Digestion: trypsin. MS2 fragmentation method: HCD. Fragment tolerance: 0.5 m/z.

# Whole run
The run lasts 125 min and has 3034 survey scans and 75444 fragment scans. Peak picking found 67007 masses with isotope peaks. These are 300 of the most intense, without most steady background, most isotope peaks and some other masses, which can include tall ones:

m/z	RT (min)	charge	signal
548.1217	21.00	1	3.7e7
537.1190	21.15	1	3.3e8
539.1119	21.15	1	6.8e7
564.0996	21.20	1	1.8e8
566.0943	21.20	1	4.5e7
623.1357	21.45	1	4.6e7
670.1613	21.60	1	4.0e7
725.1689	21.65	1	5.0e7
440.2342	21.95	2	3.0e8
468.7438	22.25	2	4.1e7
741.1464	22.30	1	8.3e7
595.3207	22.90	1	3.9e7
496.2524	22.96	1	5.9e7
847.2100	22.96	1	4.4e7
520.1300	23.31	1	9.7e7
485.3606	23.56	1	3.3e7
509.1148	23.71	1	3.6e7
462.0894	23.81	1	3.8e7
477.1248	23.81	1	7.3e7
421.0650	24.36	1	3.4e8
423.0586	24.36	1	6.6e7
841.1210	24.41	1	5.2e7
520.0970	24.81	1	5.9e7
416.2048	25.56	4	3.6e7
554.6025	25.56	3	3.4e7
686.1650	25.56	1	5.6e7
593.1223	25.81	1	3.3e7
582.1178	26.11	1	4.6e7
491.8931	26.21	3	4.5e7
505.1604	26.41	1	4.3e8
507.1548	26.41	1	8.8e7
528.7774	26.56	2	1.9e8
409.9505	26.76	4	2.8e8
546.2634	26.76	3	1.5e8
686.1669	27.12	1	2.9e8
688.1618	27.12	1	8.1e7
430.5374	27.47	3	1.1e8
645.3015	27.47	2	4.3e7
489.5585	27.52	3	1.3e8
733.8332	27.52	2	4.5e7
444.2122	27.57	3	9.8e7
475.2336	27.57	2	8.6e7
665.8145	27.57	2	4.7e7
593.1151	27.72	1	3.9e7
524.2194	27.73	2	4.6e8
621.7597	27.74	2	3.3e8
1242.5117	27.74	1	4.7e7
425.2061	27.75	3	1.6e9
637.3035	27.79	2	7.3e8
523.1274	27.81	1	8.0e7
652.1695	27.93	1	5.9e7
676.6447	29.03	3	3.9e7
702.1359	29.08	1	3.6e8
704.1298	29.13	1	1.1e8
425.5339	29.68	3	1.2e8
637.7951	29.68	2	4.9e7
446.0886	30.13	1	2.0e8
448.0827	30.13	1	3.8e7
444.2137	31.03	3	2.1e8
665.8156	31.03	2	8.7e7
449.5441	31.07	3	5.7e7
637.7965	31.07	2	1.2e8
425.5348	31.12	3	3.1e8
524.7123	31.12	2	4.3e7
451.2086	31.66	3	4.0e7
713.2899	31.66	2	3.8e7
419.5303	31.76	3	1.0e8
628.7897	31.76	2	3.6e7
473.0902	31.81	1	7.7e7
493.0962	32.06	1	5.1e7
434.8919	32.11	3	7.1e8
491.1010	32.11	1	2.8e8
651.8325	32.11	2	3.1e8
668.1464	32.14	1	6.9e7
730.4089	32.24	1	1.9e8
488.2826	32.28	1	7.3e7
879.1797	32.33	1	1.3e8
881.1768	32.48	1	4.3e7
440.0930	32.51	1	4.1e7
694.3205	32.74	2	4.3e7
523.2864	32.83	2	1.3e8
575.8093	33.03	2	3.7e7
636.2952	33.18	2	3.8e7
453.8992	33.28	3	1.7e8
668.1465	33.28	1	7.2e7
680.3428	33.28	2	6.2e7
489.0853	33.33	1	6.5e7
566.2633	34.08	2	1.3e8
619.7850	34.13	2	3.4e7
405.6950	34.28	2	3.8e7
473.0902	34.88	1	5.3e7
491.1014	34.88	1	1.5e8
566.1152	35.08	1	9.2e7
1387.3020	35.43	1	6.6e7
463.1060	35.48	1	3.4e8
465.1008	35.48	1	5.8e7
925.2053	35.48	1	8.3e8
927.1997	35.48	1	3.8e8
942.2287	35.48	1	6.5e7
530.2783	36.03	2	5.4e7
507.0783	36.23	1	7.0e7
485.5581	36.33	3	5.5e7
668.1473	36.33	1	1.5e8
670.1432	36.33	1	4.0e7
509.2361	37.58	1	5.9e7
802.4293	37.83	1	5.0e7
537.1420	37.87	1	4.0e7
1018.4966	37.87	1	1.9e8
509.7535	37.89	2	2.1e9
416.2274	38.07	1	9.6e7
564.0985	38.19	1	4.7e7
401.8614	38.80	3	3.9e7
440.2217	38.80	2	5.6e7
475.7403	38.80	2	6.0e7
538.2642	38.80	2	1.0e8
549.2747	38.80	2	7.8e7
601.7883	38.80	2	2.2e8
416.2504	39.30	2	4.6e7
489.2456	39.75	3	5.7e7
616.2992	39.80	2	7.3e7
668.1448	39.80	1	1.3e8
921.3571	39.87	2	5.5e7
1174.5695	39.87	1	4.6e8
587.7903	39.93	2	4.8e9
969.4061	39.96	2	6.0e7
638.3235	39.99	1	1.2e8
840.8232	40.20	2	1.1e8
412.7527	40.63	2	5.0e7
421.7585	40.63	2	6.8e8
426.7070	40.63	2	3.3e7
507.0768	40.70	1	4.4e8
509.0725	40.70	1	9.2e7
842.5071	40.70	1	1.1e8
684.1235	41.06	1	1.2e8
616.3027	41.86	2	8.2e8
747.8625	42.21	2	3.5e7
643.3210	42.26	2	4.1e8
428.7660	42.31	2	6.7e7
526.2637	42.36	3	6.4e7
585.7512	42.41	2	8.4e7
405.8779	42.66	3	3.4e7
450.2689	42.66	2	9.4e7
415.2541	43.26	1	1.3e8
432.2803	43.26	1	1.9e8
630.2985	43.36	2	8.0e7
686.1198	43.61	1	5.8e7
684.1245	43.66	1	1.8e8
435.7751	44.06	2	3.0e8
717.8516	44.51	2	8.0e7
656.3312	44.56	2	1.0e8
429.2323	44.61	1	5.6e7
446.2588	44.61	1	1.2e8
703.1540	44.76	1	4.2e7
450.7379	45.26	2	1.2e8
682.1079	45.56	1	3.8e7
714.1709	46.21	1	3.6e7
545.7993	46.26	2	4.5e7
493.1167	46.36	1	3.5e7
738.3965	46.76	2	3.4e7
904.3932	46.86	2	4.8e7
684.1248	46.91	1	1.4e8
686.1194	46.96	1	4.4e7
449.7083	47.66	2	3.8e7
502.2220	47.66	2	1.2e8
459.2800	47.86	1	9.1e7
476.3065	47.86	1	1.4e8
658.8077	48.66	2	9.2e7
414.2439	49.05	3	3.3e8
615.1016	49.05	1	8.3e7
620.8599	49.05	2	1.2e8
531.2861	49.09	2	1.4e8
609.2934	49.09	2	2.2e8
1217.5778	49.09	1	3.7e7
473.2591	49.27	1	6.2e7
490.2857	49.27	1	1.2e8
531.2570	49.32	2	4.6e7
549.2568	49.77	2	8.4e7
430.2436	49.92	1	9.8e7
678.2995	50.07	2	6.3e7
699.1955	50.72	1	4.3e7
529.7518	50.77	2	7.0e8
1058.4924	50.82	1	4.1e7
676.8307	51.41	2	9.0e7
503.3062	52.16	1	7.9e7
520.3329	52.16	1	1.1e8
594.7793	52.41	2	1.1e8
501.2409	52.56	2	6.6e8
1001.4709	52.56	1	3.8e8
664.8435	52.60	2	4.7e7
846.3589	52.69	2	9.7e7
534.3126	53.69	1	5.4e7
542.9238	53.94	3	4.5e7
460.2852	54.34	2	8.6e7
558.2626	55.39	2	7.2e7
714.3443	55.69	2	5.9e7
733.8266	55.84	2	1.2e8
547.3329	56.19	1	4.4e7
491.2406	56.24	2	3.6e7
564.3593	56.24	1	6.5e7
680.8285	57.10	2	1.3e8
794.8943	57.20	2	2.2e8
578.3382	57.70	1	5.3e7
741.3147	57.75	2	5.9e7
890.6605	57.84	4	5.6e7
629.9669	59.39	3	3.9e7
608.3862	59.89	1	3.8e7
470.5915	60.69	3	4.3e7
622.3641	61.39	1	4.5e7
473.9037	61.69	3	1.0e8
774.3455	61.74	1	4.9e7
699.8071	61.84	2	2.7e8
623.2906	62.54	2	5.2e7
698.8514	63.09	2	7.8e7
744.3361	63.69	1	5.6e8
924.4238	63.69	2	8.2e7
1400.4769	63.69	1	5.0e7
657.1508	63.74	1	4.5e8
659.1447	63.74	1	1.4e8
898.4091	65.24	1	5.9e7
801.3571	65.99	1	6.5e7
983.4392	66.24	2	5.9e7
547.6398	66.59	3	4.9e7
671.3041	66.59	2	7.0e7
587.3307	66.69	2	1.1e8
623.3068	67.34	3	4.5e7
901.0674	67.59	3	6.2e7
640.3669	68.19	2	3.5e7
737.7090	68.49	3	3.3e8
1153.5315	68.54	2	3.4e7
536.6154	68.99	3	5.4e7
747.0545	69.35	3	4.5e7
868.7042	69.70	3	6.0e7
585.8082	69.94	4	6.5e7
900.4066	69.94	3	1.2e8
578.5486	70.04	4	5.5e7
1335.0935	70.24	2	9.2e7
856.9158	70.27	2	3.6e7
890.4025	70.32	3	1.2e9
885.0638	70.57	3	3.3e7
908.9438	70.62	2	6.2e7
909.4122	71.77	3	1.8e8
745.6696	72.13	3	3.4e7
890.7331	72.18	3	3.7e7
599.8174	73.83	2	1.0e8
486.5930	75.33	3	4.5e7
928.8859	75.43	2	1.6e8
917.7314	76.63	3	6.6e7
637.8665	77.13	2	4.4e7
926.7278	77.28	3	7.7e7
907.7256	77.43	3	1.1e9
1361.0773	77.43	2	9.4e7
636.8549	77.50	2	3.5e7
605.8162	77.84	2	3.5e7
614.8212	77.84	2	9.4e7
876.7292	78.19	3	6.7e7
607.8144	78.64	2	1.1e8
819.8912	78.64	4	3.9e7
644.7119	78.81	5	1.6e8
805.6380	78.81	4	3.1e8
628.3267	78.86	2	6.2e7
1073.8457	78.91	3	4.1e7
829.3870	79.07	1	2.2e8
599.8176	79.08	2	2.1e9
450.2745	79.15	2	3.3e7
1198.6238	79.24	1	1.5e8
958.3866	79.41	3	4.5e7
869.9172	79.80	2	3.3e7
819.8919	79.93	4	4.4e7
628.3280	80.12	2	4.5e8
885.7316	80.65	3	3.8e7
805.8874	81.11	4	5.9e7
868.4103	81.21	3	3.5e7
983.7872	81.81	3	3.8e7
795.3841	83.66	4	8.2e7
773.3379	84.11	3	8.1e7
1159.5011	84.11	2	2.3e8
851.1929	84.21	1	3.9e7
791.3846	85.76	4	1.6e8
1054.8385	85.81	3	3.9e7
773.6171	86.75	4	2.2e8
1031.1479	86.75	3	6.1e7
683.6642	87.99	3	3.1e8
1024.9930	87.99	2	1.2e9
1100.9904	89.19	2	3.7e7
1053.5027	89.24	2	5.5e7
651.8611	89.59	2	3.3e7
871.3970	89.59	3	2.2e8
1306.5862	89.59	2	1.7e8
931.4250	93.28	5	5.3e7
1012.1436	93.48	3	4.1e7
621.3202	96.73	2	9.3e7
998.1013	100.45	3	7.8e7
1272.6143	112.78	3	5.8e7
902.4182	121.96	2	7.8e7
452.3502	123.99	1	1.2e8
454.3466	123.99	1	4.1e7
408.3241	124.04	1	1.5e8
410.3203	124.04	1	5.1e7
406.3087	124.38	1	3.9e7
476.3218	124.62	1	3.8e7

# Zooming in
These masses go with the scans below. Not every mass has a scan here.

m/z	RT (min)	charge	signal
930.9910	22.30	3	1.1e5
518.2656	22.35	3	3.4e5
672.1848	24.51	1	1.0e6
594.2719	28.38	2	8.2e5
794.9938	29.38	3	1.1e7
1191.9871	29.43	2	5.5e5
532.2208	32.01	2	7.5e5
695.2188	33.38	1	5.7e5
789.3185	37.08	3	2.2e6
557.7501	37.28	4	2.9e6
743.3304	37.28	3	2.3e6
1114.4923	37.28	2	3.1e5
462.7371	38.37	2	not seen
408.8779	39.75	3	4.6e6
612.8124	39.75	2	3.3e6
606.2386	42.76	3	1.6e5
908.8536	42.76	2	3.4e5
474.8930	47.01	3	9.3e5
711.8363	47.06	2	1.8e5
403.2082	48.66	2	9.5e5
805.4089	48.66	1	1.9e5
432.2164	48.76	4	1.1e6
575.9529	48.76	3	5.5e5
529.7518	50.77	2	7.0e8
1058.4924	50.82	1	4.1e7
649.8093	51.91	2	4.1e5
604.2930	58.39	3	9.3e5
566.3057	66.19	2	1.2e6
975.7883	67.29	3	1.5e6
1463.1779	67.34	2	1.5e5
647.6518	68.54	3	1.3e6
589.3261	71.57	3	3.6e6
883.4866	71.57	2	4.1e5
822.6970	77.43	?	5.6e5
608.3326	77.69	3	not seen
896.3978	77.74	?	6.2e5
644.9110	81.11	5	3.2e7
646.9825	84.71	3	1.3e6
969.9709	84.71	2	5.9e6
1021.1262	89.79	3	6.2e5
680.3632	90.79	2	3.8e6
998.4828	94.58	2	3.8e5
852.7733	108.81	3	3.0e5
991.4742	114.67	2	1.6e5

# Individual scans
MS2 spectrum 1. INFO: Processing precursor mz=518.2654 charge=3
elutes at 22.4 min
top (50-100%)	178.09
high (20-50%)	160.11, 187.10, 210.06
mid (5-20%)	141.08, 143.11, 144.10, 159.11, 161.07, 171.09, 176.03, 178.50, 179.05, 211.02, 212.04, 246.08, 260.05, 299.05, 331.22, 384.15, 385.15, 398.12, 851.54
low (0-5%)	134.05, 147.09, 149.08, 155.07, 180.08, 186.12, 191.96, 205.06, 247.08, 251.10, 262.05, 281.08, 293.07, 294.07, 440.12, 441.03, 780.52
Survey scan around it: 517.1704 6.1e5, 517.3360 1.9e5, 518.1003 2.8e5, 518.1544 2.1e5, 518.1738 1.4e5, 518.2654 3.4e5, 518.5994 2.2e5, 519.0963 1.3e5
Assignments: no assignments
Rank 1: not identified

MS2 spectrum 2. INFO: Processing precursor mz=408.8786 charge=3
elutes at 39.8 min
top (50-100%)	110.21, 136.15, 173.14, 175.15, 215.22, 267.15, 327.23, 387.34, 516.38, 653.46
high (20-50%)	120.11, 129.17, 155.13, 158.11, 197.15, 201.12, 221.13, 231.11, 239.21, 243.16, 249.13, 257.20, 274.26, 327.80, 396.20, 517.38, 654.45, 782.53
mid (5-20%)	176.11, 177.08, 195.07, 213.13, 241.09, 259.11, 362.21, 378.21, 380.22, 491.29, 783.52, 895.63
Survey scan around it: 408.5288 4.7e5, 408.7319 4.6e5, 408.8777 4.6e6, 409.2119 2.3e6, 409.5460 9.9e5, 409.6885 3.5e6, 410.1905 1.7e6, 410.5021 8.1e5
Assignments:
175.15: y1 +R
274.26: y2 +V
387.34: y3 +L
516.38: y4 +E
653.46: y5 +H
327.23: y5²⁺
782.53: y6 +E
895.63: y7 +L
201.12: b2 +AE
158.11: y1-NH3
257.20: y2-NH3
173.14: a2
110.21: immonium H
517.38: y4 iso1
654.45: y5 iso1
783.52: y6 iso1
Rank 1: AEELEHELVR (high, 99%)

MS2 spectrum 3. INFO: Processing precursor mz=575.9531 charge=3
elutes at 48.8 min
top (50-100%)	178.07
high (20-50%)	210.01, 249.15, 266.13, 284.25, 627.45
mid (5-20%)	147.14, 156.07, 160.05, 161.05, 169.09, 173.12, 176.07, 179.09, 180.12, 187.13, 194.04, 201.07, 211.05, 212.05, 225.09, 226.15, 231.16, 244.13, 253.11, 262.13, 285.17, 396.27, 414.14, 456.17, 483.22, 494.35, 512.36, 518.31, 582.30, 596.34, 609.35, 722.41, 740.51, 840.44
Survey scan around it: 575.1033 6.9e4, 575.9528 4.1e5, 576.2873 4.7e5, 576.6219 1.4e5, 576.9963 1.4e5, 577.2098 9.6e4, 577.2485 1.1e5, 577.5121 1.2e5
Assignments:
147.14: y1 +K
284.25: y2 +H
512.36: y4 +LD
627.45: y5 +D
740.51: y6 +L
414.14: b3 +EFH
609.35: y5-H2O
396.27: b3-H2O
483.22: b4-H2O
596.34: b5-H2O
840.44: b7-H2O
249.15: a2
Rank 1: EFHSLEDKLDLDHK (fairly high, 90%)

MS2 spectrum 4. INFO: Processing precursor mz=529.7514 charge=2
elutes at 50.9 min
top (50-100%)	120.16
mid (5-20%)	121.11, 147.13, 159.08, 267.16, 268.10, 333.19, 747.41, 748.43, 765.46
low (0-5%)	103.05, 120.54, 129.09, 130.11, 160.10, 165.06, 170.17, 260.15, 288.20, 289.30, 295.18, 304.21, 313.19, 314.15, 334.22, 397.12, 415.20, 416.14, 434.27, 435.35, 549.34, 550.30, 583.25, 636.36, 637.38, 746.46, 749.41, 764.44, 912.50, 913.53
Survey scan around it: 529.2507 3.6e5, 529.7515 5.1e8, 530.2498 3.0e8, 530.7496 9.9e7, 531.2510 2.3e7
Assignments:
147.13: y1 +K
333.19: y2 +W
434.27: y3 +T
549.34: y4 +D
636.36: y5 +S
764.44: y6 +Q
295.18: b2 +FF
912.50: b7
129.09: y1-H2O
130.11: y1-NH3
746.46: y6-H2O
747.41: y6-NH3
267.16: a2
159.08: immonium W
913.53: b7 iso1
Rank 1: FFQSDTWK (high, 99%)

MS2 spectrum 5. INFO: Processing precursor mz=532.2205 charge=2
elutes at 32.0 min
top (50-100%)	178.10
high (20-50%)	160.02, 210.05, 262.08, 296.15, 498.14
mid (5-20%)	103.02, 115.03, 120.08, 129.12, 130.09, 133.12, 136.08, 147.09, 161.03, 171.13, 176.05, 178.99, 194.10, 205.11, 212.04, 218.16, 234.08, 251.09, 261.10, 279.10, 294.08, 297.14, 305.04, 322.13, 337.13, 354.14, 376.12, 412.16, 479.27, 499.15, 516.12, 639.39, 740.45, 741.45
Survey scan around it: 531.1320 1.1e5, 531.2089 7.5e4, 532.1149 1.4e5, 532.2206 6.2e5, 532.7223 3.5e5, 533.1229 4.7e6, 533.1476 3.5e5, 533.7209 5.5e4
Assignments:
147.09: y1 +K
218.16: y2 +A
479.27: y4 +NF
639.39: y5 +C[+57.0215]
740.45: y6 +T
129.12: y1-H2O
133.12: a1
296.15: a2
120.08: immonium F
136.08: immonium Y
741.45: y6 iso1
Rank 1: C[+57.0215]YTC[+57.0215]NFAK (fairly high, 90%)

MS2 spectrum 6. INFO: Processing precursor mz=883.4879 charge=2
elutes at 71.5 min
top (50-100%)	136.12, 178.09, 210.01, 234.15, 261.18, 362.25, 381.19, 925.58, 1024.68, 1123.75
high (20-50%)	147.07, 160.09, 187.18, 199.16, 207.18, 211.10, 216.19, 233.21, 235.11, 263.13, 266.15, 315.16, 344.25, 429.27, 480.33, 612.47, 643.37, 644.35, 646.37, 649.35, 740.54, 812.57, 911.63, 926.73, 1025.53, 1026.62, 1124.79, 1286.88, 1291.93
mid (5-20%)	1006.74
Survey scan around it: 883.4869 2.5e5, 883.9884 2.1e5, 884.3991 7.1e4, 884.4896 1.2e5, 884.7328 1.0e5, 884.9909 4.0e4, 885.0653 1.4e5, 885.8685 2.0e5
Assignments:
147.07: y1 +K
234.15: y2 +S
381.19: y3 +F
480.33: y4 +V
643.37: y5 +Y
1026.62: y9
1291.93: y11 +HQ
646.37: y11²⁺
261.18: b2 +FL
362.25: b3 +T
612.47: b5 +IH
740.54: b6 +Q
925.58: b8 +GQ
1024.68: b9 +V
1123.75: b10 +V
1286.88: b11 +Y
344.25: b3-H2O
1006.74: b9-H2O
233.21: a2
136.12: immonium Y
926.73: b8 iso1
1025.53: b9 iso1
1124.79: b10 iso1
Rank 1: FLTIHQGQVVYVFSK (high, 99%)

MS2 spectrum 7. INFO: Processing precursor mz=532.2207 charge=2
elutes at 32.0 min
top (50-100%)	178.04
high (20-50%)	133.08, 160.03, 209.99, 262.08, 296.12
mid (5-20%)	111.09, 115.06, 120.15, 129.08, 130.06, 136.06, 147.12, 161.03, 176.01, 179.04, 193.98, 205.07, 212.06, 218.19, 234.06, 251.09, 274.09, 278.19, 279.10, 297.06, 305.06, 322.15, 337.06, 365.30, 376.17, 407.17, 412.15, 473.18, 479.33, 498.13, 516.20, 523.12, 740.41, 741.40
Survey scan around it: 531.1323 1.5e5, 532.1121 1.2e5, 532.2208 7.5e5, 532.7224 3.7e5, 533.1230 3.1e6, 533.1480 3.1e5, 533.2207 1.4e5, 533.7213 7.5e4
Same precursor as scan 5 and at about the same time. The peaks in common include that scan's y1, y2, y4 and y6.
Assignments:
147.12: y1 +K
218.19: y2 +A
365.30: y3 +F
479.33: y4 +N
740.41: y6 +TC[+57.0215]
129.08: y1-H2O
407.17: b3-H2O
133.08: a1
296.12: a2
120.15: immonium F
136.06: immonium Y
741.40: y6 iso1
Rank 1: C[+57.0215]YTC[+57.0215]NFAK (fairly high, 95%)

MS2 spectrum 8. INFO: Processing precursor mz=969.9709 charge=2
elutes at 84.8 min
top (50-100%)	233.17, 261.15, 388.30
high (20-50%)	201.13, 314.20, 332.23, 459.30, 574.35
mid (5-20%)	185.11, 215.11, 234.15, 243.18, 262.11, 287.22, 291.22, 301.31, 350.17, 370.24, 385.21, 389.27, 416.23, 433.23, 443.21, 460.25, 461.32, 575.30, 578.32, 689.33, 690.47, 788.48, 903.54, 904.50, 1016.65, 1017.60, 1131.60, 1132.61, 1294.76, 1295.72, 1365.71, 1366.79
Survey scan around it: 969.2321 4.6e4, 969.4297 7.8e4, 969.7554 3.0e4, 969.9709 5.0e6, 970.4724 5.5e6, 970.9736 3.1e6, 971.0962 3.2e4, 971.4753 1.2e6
Assignments:
291.22: y3 +GSK
388.30: y4 +P
459.30: y5 +A
689.33: y7 +DD
788.48: y8 +V
903.54: y9 +D
1016.65: y10 +L
1131.60: y11 +D
1294.76: y12 +Y
261.15: b2 +FL
332.23: b3 +A
461.32: b4 +E
370.24: y4-H2O
243.18: b2-H2O
314.20: b3-H2O
443.21: b4-H2O
233.17: a2
433.23: a4
574.35: y6 or b5
1365.71: y13 or b12
389.27: y4 iso1
460.25: y5 iso1
690.47: y7 iso1
904.50: y9 iso1
1017.60: y10 iso1
1132.61: y11 iso1
1295.72: y12 iso1
Rank 1: FLAELAYDLDVDDAPGSK (high, 99%)

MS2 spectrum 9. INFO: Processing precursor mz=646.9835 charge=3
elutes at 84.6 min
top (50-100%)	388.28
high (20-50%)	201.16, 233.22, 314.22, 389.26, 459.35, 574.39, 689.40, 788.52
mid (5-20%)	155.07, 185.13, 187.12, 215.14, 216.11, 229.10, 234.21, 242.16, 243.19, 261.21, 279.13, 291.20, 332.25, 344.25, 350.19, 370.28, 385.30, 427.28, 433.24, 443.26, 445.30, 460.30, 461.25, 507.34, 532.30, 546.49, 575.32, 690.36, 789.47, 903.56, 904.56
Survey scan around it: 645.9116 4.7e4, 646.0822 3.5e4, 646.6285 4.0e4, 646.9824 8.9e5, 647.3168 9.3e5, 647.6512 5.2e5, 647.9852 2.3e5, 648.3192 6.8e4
The same neutral mass as scan 8, in a different charge state and at about the same time. Recurring here: that scan's b3, b4, y3, y4, y5, y7, y8 and y9.
Assignments:
234.21: y2 +SK
291.20: y3 +G
388.28: y4 +P
459.35: y5 +A
689.40: y7 +DD
788.52: y8 +V
903.56: y9 +D
261.21: b2 +FL
332.25: b3 +A
461.25: b4 +E
370.28: y4-H2O
314.22: b3-H2O
233.22: a2
433.24: a4
574.39: y6 or b5
389.26: y4 iso1
460.30: y5 iso1
690.36: y7 iso1
789.47: y8 iso1
904.56: y9 iso1
Rank 1: FLAELAYDLDVDDAPGSK (high, 99%)

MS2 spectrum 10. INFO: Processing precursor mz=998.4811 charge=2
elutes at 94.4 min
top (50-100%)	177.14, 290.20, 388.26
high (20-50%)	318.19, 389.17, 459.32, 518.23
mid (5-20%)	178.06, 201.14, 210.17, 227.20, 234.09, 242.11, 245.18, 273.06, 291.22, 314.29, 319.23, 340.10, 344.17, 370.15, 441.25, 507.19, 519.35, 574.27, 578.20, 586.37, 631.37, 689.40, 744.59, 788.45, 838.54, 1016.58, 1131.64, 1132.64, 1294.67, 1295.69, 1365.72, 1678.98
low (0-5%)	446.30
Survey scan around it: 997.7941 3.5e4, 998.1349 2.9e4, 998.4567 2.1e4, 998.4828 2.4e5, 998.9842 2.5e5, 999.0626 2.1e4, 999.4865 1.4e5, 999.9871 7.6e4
Relative to scan 9, the neutral mass is about 57.02 Da heavier. Shared peaks include that scan's y2, y3, y4, y5, y7 and y8. Shifted by that mass: that scan's b2 to 318.19, b4 to 518.23.
Assignments:
234.09: y2 +SK
291.22: y3 +G
388.26: y4 +P
459.32: y5 +A
574.27: y6 +D
689.40: y7 +D
788.45: y8 +V
1016.58: y10 +LD
1131.64: y11 +D
1294.67: y12 +Y
1365.72: y13 +A
1678.98: y16 +AEL
318.19: b2 +[+57.0215]-FL
518.23: b4 +AE
631.37: b5 +L
273.06: y3-H2O
370.15: y4-H2O
441.25: y5-H2O
177.14: a1
290.20: a2
519.35: b4 iso1
1132.64: y11 iso1
1295.69: y12 iso1
Rank 1: [+57.0215]-FLAELAYDLDVDDAPGSK (medium, 75%)

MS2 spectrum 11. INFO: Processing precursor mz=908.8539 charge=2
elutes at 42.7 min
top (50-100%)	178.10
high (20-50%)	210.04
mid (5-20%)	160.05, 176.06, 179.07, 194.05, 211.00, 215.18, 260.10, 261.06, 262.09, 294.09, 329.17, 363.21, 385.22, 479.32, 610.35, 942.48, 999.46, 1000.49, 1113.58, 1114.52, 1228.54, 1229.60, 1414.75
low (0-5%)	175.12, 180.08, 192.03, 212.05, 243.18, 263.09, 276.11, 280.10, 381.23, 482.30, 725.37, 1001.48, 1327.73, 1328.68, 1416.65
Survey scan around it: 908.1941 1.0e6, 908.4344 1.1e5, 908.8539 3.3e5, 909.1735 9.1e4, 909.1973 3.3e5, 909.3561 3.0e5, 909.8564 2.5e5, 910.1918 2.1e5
Assignments:
175.12: y1 +R
482.30: y3 +FC[+57.0215]
610.35: y4 +Q
725.37: y5 +D
942.48: y7 +GC[+57.0215]
999.46: y8 +G
1113.58: y9 +N
1228.54: y10 +D
1327.73: y11 +V
1414.75: y12 +S
243.18: b2 +EL
385.22: b3-H2O
215.18: a2
1000.49: y8 iso1
1114.52: y9 iso1
1229.60: y10 iso1
1328.68: y11 iso1
Rank 1: ELC[+57.0215]SVDNGGC[+57.0215]DQFC[+57.0215]R (high, 99%)

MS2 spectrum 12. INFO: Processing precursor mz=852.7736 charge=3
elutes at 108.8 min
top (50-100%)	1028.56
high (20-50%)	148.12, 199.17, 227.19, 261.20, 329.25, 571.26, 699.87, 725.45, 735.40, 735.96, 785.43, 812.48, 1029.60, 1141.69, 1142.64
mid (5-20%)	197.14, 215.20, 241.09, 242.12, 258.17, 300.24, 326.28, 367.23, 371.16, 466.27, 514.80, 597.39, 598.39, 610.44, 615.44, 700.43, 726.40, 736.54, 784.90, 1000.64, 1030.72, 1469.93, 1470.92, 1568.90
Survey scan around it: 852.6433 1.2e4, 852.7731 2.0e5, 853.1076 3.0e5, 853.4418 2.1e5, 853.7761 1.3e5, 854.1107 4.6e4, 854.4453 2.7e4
Assignments: no assignments
Rank 1: unassigned

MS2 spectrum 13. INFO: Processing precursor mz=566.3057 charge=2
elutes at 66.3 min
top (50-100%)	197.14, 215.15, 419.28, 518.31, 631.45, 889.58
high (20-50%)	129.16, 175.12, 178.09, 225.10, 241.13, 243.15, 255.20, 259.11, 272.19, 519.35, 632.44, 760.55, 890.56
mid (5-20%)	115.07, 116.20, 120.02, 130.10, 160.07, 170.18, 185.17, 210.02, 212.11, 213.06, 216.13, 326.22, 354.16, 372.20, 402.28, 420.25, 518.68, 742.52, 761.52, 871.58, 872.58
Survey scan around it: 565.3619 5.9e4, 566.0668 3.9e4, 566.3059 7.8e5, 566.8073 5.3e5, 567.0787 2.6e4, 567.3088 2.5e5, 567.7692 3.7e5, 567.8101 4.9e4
Assignments:
175.12: y1 +R
272.19: y2 +P
419.28: y3 +F
518.31: y4 +V
631.45: y5 +I
760.55: y6 +E
889.58: y7 +E
243.15: b2 +EI
372.20: b3 +E
255.20: y2-NH3
402.28: y3-NH3
742.52: y6-H2O
871.58: y7-H2O
225.10: b2-H2O
354.16: b3-H2O
215.15: a2
120.02: immonium F
420.25: y3 iso1
632.44: y5 iso1
761.52: y6 iso1
872.58: y7-H2O iso1
890.56: y7 iso1
Rank 1: EIEEIVFPR (high, 99%)

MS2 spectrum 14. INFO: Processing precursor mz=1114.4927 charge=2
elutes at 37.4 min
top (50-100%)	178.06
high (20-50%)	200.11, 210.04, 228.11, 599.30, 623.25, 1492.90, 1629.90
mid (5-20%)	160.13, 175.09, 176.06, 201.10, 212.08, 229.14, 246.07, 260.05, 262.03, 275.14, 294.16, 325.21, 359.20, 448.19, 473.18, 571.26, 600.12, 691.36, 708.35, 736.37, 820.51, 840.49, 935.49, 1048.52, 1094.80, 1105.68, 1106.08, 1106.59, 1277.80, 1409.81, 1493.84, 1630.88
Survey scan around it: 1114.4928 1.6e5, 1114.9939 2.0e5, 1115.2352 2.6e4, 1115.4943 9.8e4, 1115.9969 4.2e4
Assignments:
175.09: y1 +R
448.19: y3 +SW
691.36: y5 +NE
820.51: y6 +E
935.49: y7 +D
1048.52: y8 +L
1277.80: y10 +TQ
1492.90: y12 +SQ
1629.90: y13 +H
599.30: b5
736.37: b6 +H
571.26: a5
708.35: a6
1105.68: precursor-H2O²⁺
600.12: b5 iso1
1493.84: y12 iso1
1630.88: y13 iso1
Rank 1: FGQEHHSQTQLDENESWR (high, 99%)

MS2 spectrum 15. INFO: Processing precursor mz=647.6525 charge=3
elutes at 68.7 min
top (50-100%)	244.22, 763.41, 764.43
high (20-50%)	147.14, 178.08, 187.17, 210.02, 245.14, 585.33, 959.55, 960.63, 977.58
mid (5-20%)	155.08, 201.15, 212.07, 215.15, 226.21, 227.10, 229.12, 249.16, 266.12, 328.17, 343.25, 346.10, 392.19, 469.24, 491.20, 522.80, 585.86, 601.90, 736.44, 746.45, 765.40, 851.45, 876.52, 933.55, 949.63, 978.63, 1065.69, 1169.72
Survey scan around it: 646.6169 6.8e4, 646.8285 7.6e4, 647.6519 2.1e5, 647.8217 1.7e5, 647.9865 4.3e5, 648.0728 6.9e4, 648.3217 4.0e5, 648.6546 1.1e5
Assignments:
147.14: y1 +K
244.22: y2 +P
343.25: y3 +V
736.44: y6 +ETY
851.45: y7 +D
1065.69: y9 +TL
763.41: b6
876.52: b7 +L
977.58: b8 +T
959.55: b8-H2O
226.21: a2 or y2-H2O
960.63: b8-H2O iso1
978.63: b8 iso1
Rank 1: RPC[+57.0215]FSDLTLDETYVPK (high, 99%)

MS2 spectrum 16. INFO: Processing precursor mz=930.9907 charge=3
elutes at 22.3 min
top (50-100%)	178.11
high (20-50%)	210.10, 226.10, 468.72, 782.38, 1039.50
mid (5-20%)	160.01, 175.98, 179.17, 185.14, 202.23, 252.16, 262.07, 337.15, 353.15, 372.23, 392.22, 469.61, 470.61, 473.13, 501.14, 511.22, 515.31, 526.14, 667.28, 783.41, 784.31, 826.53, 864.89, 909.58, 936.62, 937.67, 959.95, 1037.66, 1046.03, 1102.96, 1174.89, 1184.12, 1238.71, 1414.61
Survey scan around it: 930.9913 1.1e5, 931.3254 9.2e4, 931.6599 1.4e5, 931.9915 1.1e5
Assignments:
392.22: y3 +C[+57.0215]GR
667.28: y5 +C[+57.0215]D
782.38: y6 +D
1039.50: y8 +EK
959.95: y16²⁺
1102.96: y19²⁺ +DGN
202.23: b2 +SN
185.14: b2-NH3
783.41: y6 iso1
Rank 1: SNPQC[+57.0215]DGNEDC[+57.0215]TDGSDEKDC[+57.0215]DC[+57.0215]GR (fairly high, 90%)

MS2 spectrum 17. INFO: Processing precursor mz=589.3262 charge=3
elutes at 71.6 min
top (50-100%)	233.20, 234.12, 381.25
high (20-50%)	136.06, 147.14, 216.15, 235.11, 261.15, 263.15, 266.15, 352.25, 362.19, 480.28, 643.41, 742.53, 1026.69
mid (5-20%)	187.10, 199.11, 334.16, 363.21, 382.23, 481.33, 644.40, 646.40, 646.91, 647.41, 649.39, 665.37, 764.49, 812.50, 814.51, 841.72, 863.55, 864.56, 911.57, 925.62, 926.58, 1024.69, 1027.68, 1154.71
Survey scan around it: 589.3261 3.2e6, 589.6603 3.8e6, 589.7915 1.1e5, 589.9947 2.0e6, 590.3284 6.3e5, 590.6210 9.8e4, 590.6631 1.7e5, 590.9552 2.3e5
The same neutral mass as scan 6, in a different charge state and at about the same time. The peaks in common include that scan's b8, b9, y1, y3, y4, y5, y9 and y11²⁺.
Assignments:
147.14: y1 +K
381.25: y3 +FS
480.28: y4 +V
643.41: y5 +Y
742.53: y6 +V
1026.69: y9 +GQV
1154.71: y10 +Q
646.40: y11²⁺ +H
261.15: b2 +FL
362.19: b3 +T
925.62: b8
1024.69: b9 +V
216.15: y2-H2O
233.20: a2
334.16: a3
136.06: immonium Y
382.23: y3 iso1
481.33: y4 iso1
644.40: y5 iso1
926.58: b8 iso1
1027.68: y9 iso1
Rank 1: FLTIHQGQVVYVFSK (high, 99%)

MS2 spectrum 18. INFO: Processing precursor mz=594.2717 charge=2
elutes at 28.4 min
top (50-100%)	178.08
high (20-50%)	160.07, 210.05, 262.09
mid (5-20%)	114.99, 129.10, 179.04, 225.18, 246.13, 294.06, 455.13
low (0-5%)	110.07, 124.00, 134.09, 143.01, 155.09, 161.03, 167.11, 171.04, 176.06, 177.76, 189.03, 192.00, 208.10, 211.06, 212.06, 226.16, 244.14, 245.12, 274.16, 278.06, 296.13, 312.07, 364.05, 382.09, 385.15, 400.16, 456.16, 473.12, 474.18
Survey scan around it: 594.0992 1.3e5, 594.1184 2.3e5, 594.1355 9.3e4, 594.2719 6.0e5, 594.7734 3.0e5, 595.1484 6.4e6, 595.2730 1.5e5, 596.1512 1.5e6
Assignments:
134.09: y1 +D
262.09: y2 +K
225.18: b2 +SH
385.15: b3 +C[+57.0215]
244.14: y2-H2O
110.07: immonium H
Rank 1: SHC[+57.0215]IAEIDKD (low, 40%)

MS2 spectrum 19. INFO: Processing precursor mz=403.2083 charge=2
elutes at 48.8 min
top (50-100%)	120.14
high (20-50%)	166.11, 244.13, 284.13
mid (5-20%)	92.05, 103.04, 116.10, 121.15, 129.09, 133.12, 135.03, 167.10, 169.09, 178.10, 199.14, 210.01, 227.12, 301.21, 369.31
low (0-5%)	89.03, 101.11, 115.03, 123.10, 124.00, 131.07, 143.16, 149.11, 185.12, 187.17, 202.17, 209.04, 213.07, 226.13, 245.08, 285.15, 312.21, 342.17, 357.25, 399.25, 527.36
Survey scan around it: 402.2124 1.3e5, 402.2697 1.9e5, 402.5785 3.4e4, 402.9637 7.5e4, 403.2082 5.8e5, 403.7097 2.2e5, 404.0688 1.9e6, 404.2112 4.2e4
Assignments:
166.11: y1 +F
244.13: b2 +KD
527.36: b5 +PEG
226.13: b2-H2O
227.12: b2-NH3
101.11: a1
120.14: immonium F
Rank 1: KDPEGLF (fairly high, 90%)

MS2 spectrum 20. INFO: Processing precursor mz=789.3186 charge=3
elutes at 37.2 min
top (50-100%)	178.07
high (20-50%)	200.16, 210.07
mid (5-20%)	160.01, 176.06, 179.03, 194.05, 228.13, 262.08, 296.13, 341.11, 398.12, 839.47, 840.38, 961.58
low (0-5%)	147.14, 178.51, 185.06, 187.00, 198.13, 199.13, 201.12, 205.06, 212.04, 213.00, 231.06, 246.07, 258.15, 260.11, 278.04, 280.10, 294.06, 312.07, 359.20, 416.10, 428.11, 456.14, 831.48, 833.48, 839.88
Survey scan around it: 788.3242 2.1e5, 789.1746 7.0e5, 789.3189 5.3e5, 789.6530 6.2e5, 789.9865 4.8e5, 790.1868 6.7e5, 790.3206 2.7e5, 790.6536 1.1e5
Assignments:
147.14: y1 +K
833.48: y7
961.58: y8 +K
839.47: y14²⁺
359.20: b3 +C[+57.0215]SQ[-17.0265]
258.15: y2-H2O
341.11: b3-H2O
428.11: b4-H2O
Rank 1: C[+57.0215]SQ[-17.0265]SENPSEC[+57.0215]QDKGEEELEK (very low, 30%)

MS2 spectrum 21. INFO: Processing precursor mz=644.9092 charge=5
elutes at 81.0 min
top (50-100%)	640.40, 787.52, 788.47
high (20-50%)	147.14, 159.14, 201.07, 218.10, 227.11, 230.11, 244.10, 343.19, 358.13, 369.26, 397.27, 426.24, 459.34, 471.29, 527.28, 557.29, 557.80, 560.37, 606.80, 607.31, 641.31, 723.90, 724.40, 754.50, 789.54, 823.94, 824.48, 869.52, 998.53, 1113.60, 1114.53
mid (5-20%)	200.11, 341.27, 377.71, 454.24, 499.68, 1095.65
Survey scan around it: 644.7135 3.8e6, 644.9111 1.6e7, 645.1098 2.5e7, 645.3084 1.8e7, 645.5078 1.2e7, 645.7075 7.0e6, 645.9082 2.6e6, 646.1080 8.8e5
Assignments: no assignments
Rank 1: not identified

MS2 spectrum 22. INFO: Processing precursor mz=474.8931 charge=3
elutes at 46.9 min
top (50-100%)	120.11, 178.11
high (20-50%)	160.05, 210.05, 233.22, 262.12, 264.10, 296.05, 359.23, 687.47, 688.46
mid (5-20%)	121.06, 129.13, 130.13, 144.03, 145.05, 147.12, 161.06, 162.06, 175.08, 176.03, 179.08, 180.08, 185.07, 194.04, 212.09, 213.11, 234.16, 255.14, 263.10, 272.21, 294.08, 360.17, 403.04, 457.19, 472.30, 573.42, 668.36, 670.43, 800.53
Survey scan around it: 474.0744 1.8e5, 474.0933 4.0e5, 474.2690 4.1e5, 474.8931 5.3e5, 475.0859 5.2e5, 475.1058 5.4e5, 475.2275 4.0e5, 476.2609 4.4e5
Assignments:
147.12: y1 +K
262.12: y2 +D
359.23: y3 +P
180.08: y3²⁺
472.30: y4 +L
294.08: y5²⁺ +D
668.36: b6
129.13: y1-H2O
130.13: y1-NH3
185.07: a2
120.11: immonium F
360.17: y3 iso1
Rank 1: DPNHFGPADLPDK (high, 99%)

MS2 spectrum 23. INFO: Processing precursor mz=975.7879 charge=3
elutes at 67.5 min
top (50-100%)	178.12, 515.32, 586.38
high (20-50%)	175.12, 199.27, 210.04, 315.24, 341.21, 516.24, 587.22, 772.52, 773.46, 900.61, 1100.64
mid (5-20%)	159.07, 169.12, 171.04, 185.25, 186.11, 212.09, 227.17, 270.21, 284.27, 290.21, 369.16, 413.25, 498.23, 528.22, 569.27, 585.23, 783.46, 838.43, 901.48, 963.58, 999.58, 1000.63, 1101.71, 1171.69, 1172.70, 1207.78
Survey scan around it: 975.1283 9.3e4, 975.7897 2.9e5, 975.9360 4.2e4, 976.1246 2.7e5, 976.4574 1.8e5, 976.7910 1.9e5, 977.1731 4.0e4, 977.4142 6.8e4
Assignments:
175.12: y1 +R
290.21: y2 +D
515.32: y4 +PQ
586.38: y5 +A
772.52: y6 +W
900.61: y7 +Q
999.58: y8 +V
1100.64: y9 +T
1171.69: y10 +A
498.23: y4-NH3
569.27: y5-NH3
783.46: b7-H2O
185.25: a2
159.07: immonium W
516.24: y4 iso1
587.22: y5 iso1
901.48: y7 iso1
1101.71: y9 iso1
1172.70: y10 iso1
Rank 1: VLDDETQLAGGAGPEGEDATVQWAPQDR (fairly high, 90%)

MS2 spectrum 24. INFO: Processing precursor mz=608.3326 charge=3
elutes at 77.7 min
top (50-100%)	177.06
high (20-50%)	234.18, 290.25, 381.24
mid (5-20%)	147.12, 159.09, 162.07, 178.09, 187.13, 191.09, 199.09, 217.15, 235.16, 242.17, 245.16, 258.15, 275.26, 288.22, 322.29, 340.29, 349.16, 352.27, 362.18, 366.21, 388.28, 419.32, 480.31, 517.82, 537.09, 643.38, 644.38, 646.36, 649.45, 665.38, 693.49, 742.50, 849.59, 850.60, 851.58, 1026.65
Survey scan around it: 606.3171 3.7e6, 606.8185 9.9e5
Relative to scan 6, this peptide measures about 57.01 Da heavier. Shared peaks include that scan's y1, y2, y3, y4, y5, y9 and y11²⁺. Shifted by that mass: scan 6's b3 to 419.32.
Assignments:
147.12: y1 +K
234.18: y2 +S
381.24: y3 +F
191.09: y3²⁺
480.31: y4 +V
643.38: y5 +Y
322.29: y5²⁺
742.50: y6 +V
1026.65: y9 +GQV
646.36: y11²⁺ +HQ
419.32: b3 +[+57.0215]-FLT
217.15: y2-NH3
177.06: a1
290.25: a2
644.38: y5 iso1
Rank 1: [+57.0215]-FLTIHQGQVVYVFSK (medium, 70%)

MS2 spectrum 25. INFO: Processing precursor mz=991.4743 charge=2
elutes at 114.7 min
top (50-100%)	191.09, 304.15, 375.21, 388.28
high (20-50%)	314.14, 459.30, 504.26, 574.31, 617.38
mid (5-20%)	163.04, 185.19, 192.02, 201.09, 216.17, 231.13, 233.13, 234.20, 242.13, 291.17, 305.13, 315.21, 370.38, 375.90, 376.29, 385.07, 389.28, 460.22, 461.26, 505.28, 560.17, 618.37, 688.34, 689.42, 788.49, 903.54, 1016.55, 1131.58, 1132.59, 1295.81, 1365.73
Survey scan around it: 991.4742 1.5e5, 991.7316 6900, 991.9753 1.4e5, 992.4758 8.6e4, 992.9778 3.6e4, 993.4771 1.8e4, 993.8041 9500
Relative to scan 9, this peptide measures about 43.01 Da heavier. Shared peaks include scan 9's y2, y3, y4, y5, y7, y8 and y9. Moved by the same mass: scan 9's b2 to 304.15, b3 to 375.21, b4 to 504.26.
Assignments:
234.20: y2 +SK
291.17: y3 +G
388.28: y4 +P
459.30: y5 +A
574.31: y6 +D
689.42: y7 +D
788.49: y8 +V
903.54: y9 +D
1016.55: y10 +L
1131.58: y11 +D
1365.73: y13 +AY
191.09: b1 +[+43.0058]-F
304.15: b2 +L
375.21: b3 +A
504.26: b4 +E
617.38: b5 +L
688.34: b6 +A
216.17: y2-H2O
163.04: a1
389.28: y4 iso1
505.28: b4 iso1
1132.59: y11 iso1
Rank 1: [+43.0058]-FLAELAYDLDVDDAPGSK (fairly high, 90%)

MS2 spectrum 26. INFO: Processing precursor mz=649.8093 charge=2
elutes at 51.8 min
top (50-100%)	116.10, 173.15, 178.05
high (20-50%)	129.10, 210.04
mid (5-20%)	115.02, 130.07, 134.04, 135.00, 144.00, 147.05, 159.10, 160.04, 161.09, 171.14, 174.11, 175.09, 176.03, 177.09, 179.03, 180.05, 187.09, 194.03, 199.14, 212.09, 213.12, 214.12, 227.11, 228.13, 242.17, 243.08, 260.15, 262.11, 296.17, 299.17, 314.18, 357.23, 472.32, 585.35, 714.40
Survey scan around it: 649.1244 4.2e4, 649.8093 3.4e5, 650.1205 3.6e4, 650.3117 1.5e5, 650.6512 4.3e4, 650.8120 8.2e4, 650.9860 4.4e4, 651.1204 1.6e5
Assignments:
116.10: y1 +P
173.15: y2 +G
214.12: b3 +VGG
129.10: a2
299.17: a4
714.40: y7 or b7
Rank 1: VGGLEEEPESVGP (medium, 75%)

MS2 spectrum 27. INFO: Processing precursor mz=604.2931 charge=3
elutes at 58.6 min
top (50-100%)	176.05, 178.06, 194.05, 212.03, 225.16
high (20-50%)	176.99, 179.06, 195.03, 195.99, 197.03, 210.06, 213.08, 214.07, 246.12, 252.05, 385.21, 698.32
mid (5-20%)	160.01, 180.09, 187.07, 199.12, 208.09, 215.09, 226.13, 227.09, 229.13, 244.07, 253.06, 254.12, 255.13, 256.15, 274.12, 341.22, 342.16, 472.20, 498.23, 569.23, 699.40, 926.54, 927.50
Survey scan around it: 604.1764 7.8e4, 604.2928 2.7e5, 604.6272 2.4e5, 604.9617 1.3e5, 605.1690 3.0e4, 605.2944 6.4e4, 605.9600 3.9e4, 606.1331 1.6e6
Assignments:
246.12: y2 +NL
472.20: y4 +PE
225.16: b2 +SH
385.21: b3 +C[+57.0215]
498.23: b4 +I
569.23: b5 +A
698.32: b6 +E
926.54: b8 +ID
229.13: y2-NH3
699.40: b6 iso1
Rank 1: SHC[+57.0215]IAEIDKDAVPENL (high, 99%)

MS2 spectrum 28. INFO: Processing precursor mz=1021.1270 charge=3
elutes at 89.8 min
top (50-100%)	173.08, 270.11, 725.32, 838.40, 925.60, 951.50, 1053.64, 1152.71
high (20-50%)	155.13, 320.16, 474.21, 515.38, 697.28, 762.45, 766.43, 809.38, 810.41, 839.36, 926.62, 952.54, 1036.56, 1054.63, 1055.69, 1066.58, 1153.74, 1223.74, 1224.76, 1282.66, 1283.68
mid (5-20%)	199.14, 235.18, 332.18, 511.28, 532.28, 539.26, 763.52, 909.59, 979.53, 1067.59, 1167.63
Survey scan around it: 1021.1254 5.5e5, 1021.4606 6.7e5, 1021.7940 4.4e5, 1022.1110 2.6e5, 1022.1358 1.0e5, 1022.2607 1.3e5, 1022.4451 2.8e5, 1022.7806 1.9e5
Assignments:
515.38: y4
762.45: y6 +SC[+57.0215]
925.60: y7 +Y
1053.64: y8 +Q
1152.71: y9 +V
1223.74: y10 +A
809.38: y13²⁺ +ETY
539.26: b5
725.32: b6 +W
951.50: b8 +II
1066.58: b9 +D
1167.63: b10 +T
1282.66: b11 +D
1036.56: y8-NH3
155.13: b2-NH3
511.28: a5
697.28: a6
270.11: b5²⁺ or b3-NH3
838.40: b7 or b14²⁺
763.52: y6 iso1
926.62: y7 iso1
952.54: b8 iso1
1054.63: y8 iso1
1067.59: b9 iso1
1153.74: y9 iso1
1224.76: y10 iso1
1283.68: b11 iso1
Rank 1: GNDDHWIIDTDYETYAVQYSC[+57.0215]RLLN (high, 99%)

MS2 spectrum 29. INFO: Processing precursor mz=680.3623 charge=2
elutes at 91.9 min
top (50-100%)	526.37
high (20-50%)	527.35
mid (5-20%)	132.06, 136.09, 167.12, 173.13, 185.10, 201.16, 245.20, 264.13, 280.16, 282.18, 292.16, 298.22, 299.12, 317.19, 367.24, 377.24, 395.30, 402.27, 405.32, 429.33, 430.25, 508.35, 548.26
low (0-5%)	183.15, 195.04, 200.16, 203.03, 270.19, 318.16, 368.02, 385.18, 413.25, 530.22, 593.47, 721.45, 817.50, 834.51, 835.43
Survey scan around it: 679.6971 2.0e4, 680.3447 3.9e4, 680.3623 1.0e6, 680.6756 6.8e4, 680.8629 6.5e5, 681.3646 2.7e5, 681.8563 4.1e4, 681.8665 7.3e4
Assignments:
834.51: y7
245.20: b2 +ML
429.33: b4 +LA
526.37: b5 +P
817.50: y7-NH3
508.35: b5-H2O
527.35: b5 iso1
835.43: y7 iso1
Rank 1: MLLAPQNRSSSR (fairly high, 90%)

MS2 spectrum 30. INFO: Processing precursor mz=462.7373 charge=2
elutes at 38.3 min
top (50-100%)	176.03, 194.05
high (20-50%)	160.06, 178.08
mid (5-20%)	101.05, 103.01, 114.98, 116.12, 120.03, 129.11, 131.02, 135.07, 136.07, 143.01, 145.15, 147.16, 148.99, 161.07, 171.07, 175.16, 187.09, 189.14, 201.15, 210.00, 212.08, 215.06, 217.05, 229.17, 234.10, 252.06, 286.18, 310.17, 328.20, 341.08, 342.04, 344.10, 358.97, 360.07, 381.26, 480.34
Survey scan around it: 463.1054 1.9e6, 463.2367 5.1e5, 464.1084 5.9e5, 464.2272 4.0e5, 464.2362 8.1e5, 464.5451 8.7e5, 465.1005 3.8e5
Assignments:
147.16: y1 +K
310.17: y2 +Y
381.26: y3 +A
480.34: y4 +V
217.05: b2 +TD
129.11: y1-H2O
189.14: a2
Rank 1: TDLDVAYK (fairly high, 90%)

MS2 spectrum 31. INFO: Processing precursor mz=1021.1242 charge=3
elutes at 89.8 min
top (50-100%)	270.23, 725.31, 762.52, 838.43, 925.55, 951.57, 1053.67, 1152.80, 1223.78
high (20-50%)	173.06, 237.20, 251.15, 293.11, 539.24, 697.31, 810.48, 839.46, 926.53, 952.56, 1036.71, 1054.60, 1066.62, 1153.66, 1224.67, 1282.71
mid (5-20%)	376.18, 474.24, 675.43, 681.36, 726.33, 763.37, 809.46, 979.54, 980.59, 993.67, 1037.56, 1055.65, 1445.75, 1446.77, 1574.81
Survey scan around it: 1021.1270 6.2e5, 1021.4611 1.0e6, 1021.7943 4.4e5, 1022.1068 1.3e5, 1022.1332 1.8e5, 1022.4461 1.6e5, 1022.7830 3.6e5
The same precursor as scan 28 and at about the same time. Shared peaks include scan 28's b8, b9, b11, y6, y7, y8, y9 and y10.
Assignments:
675.43: y5
762.52: y6 +S
925.55: y7 +Y
1053.67: y8 +Q
1152.80: y9 +V
1223.78: y10 +A
539.24: b5
725.31: b6 +W
951.57: b8 +II
1066.62: b9 +D
1282.71: b11 +TD
1574.81: b13 +YE
697.31: a6
810.48: a7
270.23: b5²⁺ or b3-NH3
838.43: b7 or b14²⁺
1445.75: b12 or y23²⁺
726.33: b6 iso1
763.37: y6 iso1
926.53: y7 iso1
952.56: b8 iso1
1054.60: y8 iso1
1153.66: y9 iso1
1224.67: y10 iso1
Rank 1: GNDDHWIIDTDYETYAVQYSC[+57.0215]RLLN (high, 99%)

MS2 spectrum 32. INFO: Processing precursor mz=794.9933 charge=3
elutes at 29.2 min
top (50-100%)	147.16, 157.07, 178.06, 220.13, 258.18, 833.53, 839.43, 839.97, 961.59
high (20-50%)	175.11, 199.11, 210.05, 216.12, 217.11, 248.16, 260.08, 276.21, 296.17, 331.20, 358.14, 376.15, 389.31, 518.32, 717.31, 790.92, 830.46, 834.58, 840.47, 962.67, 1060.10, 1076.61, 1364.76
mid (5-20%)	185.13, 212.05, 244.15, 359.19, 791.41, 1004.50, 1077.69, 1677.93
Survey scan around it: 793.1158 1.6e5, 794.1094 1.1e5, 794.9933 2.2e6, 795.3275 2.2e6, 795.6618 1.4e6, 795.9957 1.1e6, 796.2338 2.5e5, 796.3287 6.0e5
Assignments:
147.16: y1 +K
276.21: y2 +E
389.31: y3 +L
518.32: y4 +E
260.08: y4²⁺
833.53: y7 +GEE
961.59: y8 +K
1076.61: y9 +D
1364.76: y11 +C[+57.0215]Q
790.92: y13²⁺ +SE
1677.93: y14 +P
839.43: y14²⁺
1004.50: y17²⁺ +SEN
248.16: b2 +C[+57.0215]S
376.15: b3 +Q
258.18: y2-H2O
830.46: y14-H2O²⁺
358.14: b3-H2O
220.13: a2
834.58: y7 iso1
962.67: y8 iso1
1077.69: y9 iso1
Rank 1: C[+57.0215]SQSENPSEC[+57.0215]QDKGEEELEK (high, 99%)

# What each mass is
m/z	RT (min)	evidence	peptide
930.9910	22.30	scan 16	SNPQC[+57.0215]DGNEDC[+57.0215]TDGSDEKDC[+57.0215]DC[+57.0215]GR
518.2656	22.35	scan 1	unlabelled
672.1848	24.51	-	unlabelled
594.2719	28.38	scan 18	SHC[+57.0215]IAEIDKD (only a guess)
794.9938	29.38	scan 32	C[+57.0215]SQSENPSEC[+57.0215]QDKGEEELEK
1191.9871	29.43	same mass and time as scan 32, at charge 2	C[+57.0215]SQSENPSEC[+57.0215]QDKGEEELEK
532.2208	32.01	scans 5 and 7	C[+57.0215]YTC[+57.0215]NFAK
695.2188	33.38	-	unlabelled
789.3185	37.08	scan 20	C[+57.0215]SQ[-17.0265]SENPSEC[+57.0215]QDKGEEELEK (only a guess)
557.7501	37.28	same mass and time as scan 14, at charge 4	FGQEHHSQTQLDENESWR
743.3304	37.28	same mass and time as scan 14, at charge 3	FGQEHHSQTQLDENESWR
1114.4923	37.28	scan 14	FGQEHHSQTQLDENESWR
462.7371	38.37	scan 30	TDLDVAYK
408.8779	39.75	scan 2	AEELEHELVR
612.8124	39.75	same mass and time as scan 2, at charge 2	AEELEHELVR
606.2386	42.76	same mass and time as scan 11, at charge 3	ELC[+57.0215]SVDNGGC[+57.0215]DQFC[+57.0215]R
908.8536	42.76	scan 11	ELC[+57.0215]SVDNGGC[+57.0215]DQFC[+57.0215]R
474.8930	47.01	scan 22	DPNHFGPADLPDK
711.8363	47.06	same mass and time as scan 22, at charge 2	DPNHFGPADLPDK
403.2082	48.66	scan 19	KDPEGLF
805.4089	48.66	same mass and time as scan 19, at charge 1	KDPEGLF
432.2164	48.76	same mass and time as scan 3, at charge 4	EFHSLEDKLDLDHK
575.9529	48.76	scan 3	EFHSLEDKLDLDHK
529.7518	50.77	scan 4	FFQSDTWK
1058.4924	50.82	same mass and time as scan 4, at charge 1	FFQSDTWK
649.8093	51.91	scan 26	VGGLEEEPESVGP (uncertain)
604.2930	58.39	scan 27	SHC[+57.0215]IAEIDKDAVPENL
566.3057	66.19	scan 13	EIEEIVFPR
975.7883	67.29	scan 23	VLDDETQLAGGAGPEGEDATVQWAPQDR
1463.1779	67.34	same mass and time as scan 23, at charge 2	VLDDETQLAGGAGPEGEDATVQWAPQDR
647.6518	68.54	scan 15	RPC[+57.0215]FSDLTLDETYVPK
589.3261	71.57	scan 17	FLTIHQGQVVYVFSK
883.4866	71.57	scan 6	FLTIHQGQVVYVFSK
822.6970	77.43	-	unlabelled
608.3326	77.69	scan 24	[+57.0215]-FLTIHQGQVVYVFSK (uncertain)
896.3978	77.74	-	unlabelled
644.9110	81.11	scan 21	unlabelled
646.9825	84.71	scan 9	FLAELAYDLDVDDAPGSK
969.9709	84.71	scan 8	FLAELAYDLDVDDAPGSK
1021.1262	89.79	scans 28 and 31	GNDDHWIIDTDYETYAVQYSC[+57.0215]RLLN
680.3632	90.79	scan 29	MLLAPQNRSSSR
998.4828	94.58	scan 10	[+57.0215]-FLAELAYDLDVDDAPGSK (uncertain)
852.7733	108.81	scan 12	unlabelled
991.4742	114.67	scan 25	[+43.0058]-FLAELAYDLDVDDAPGSK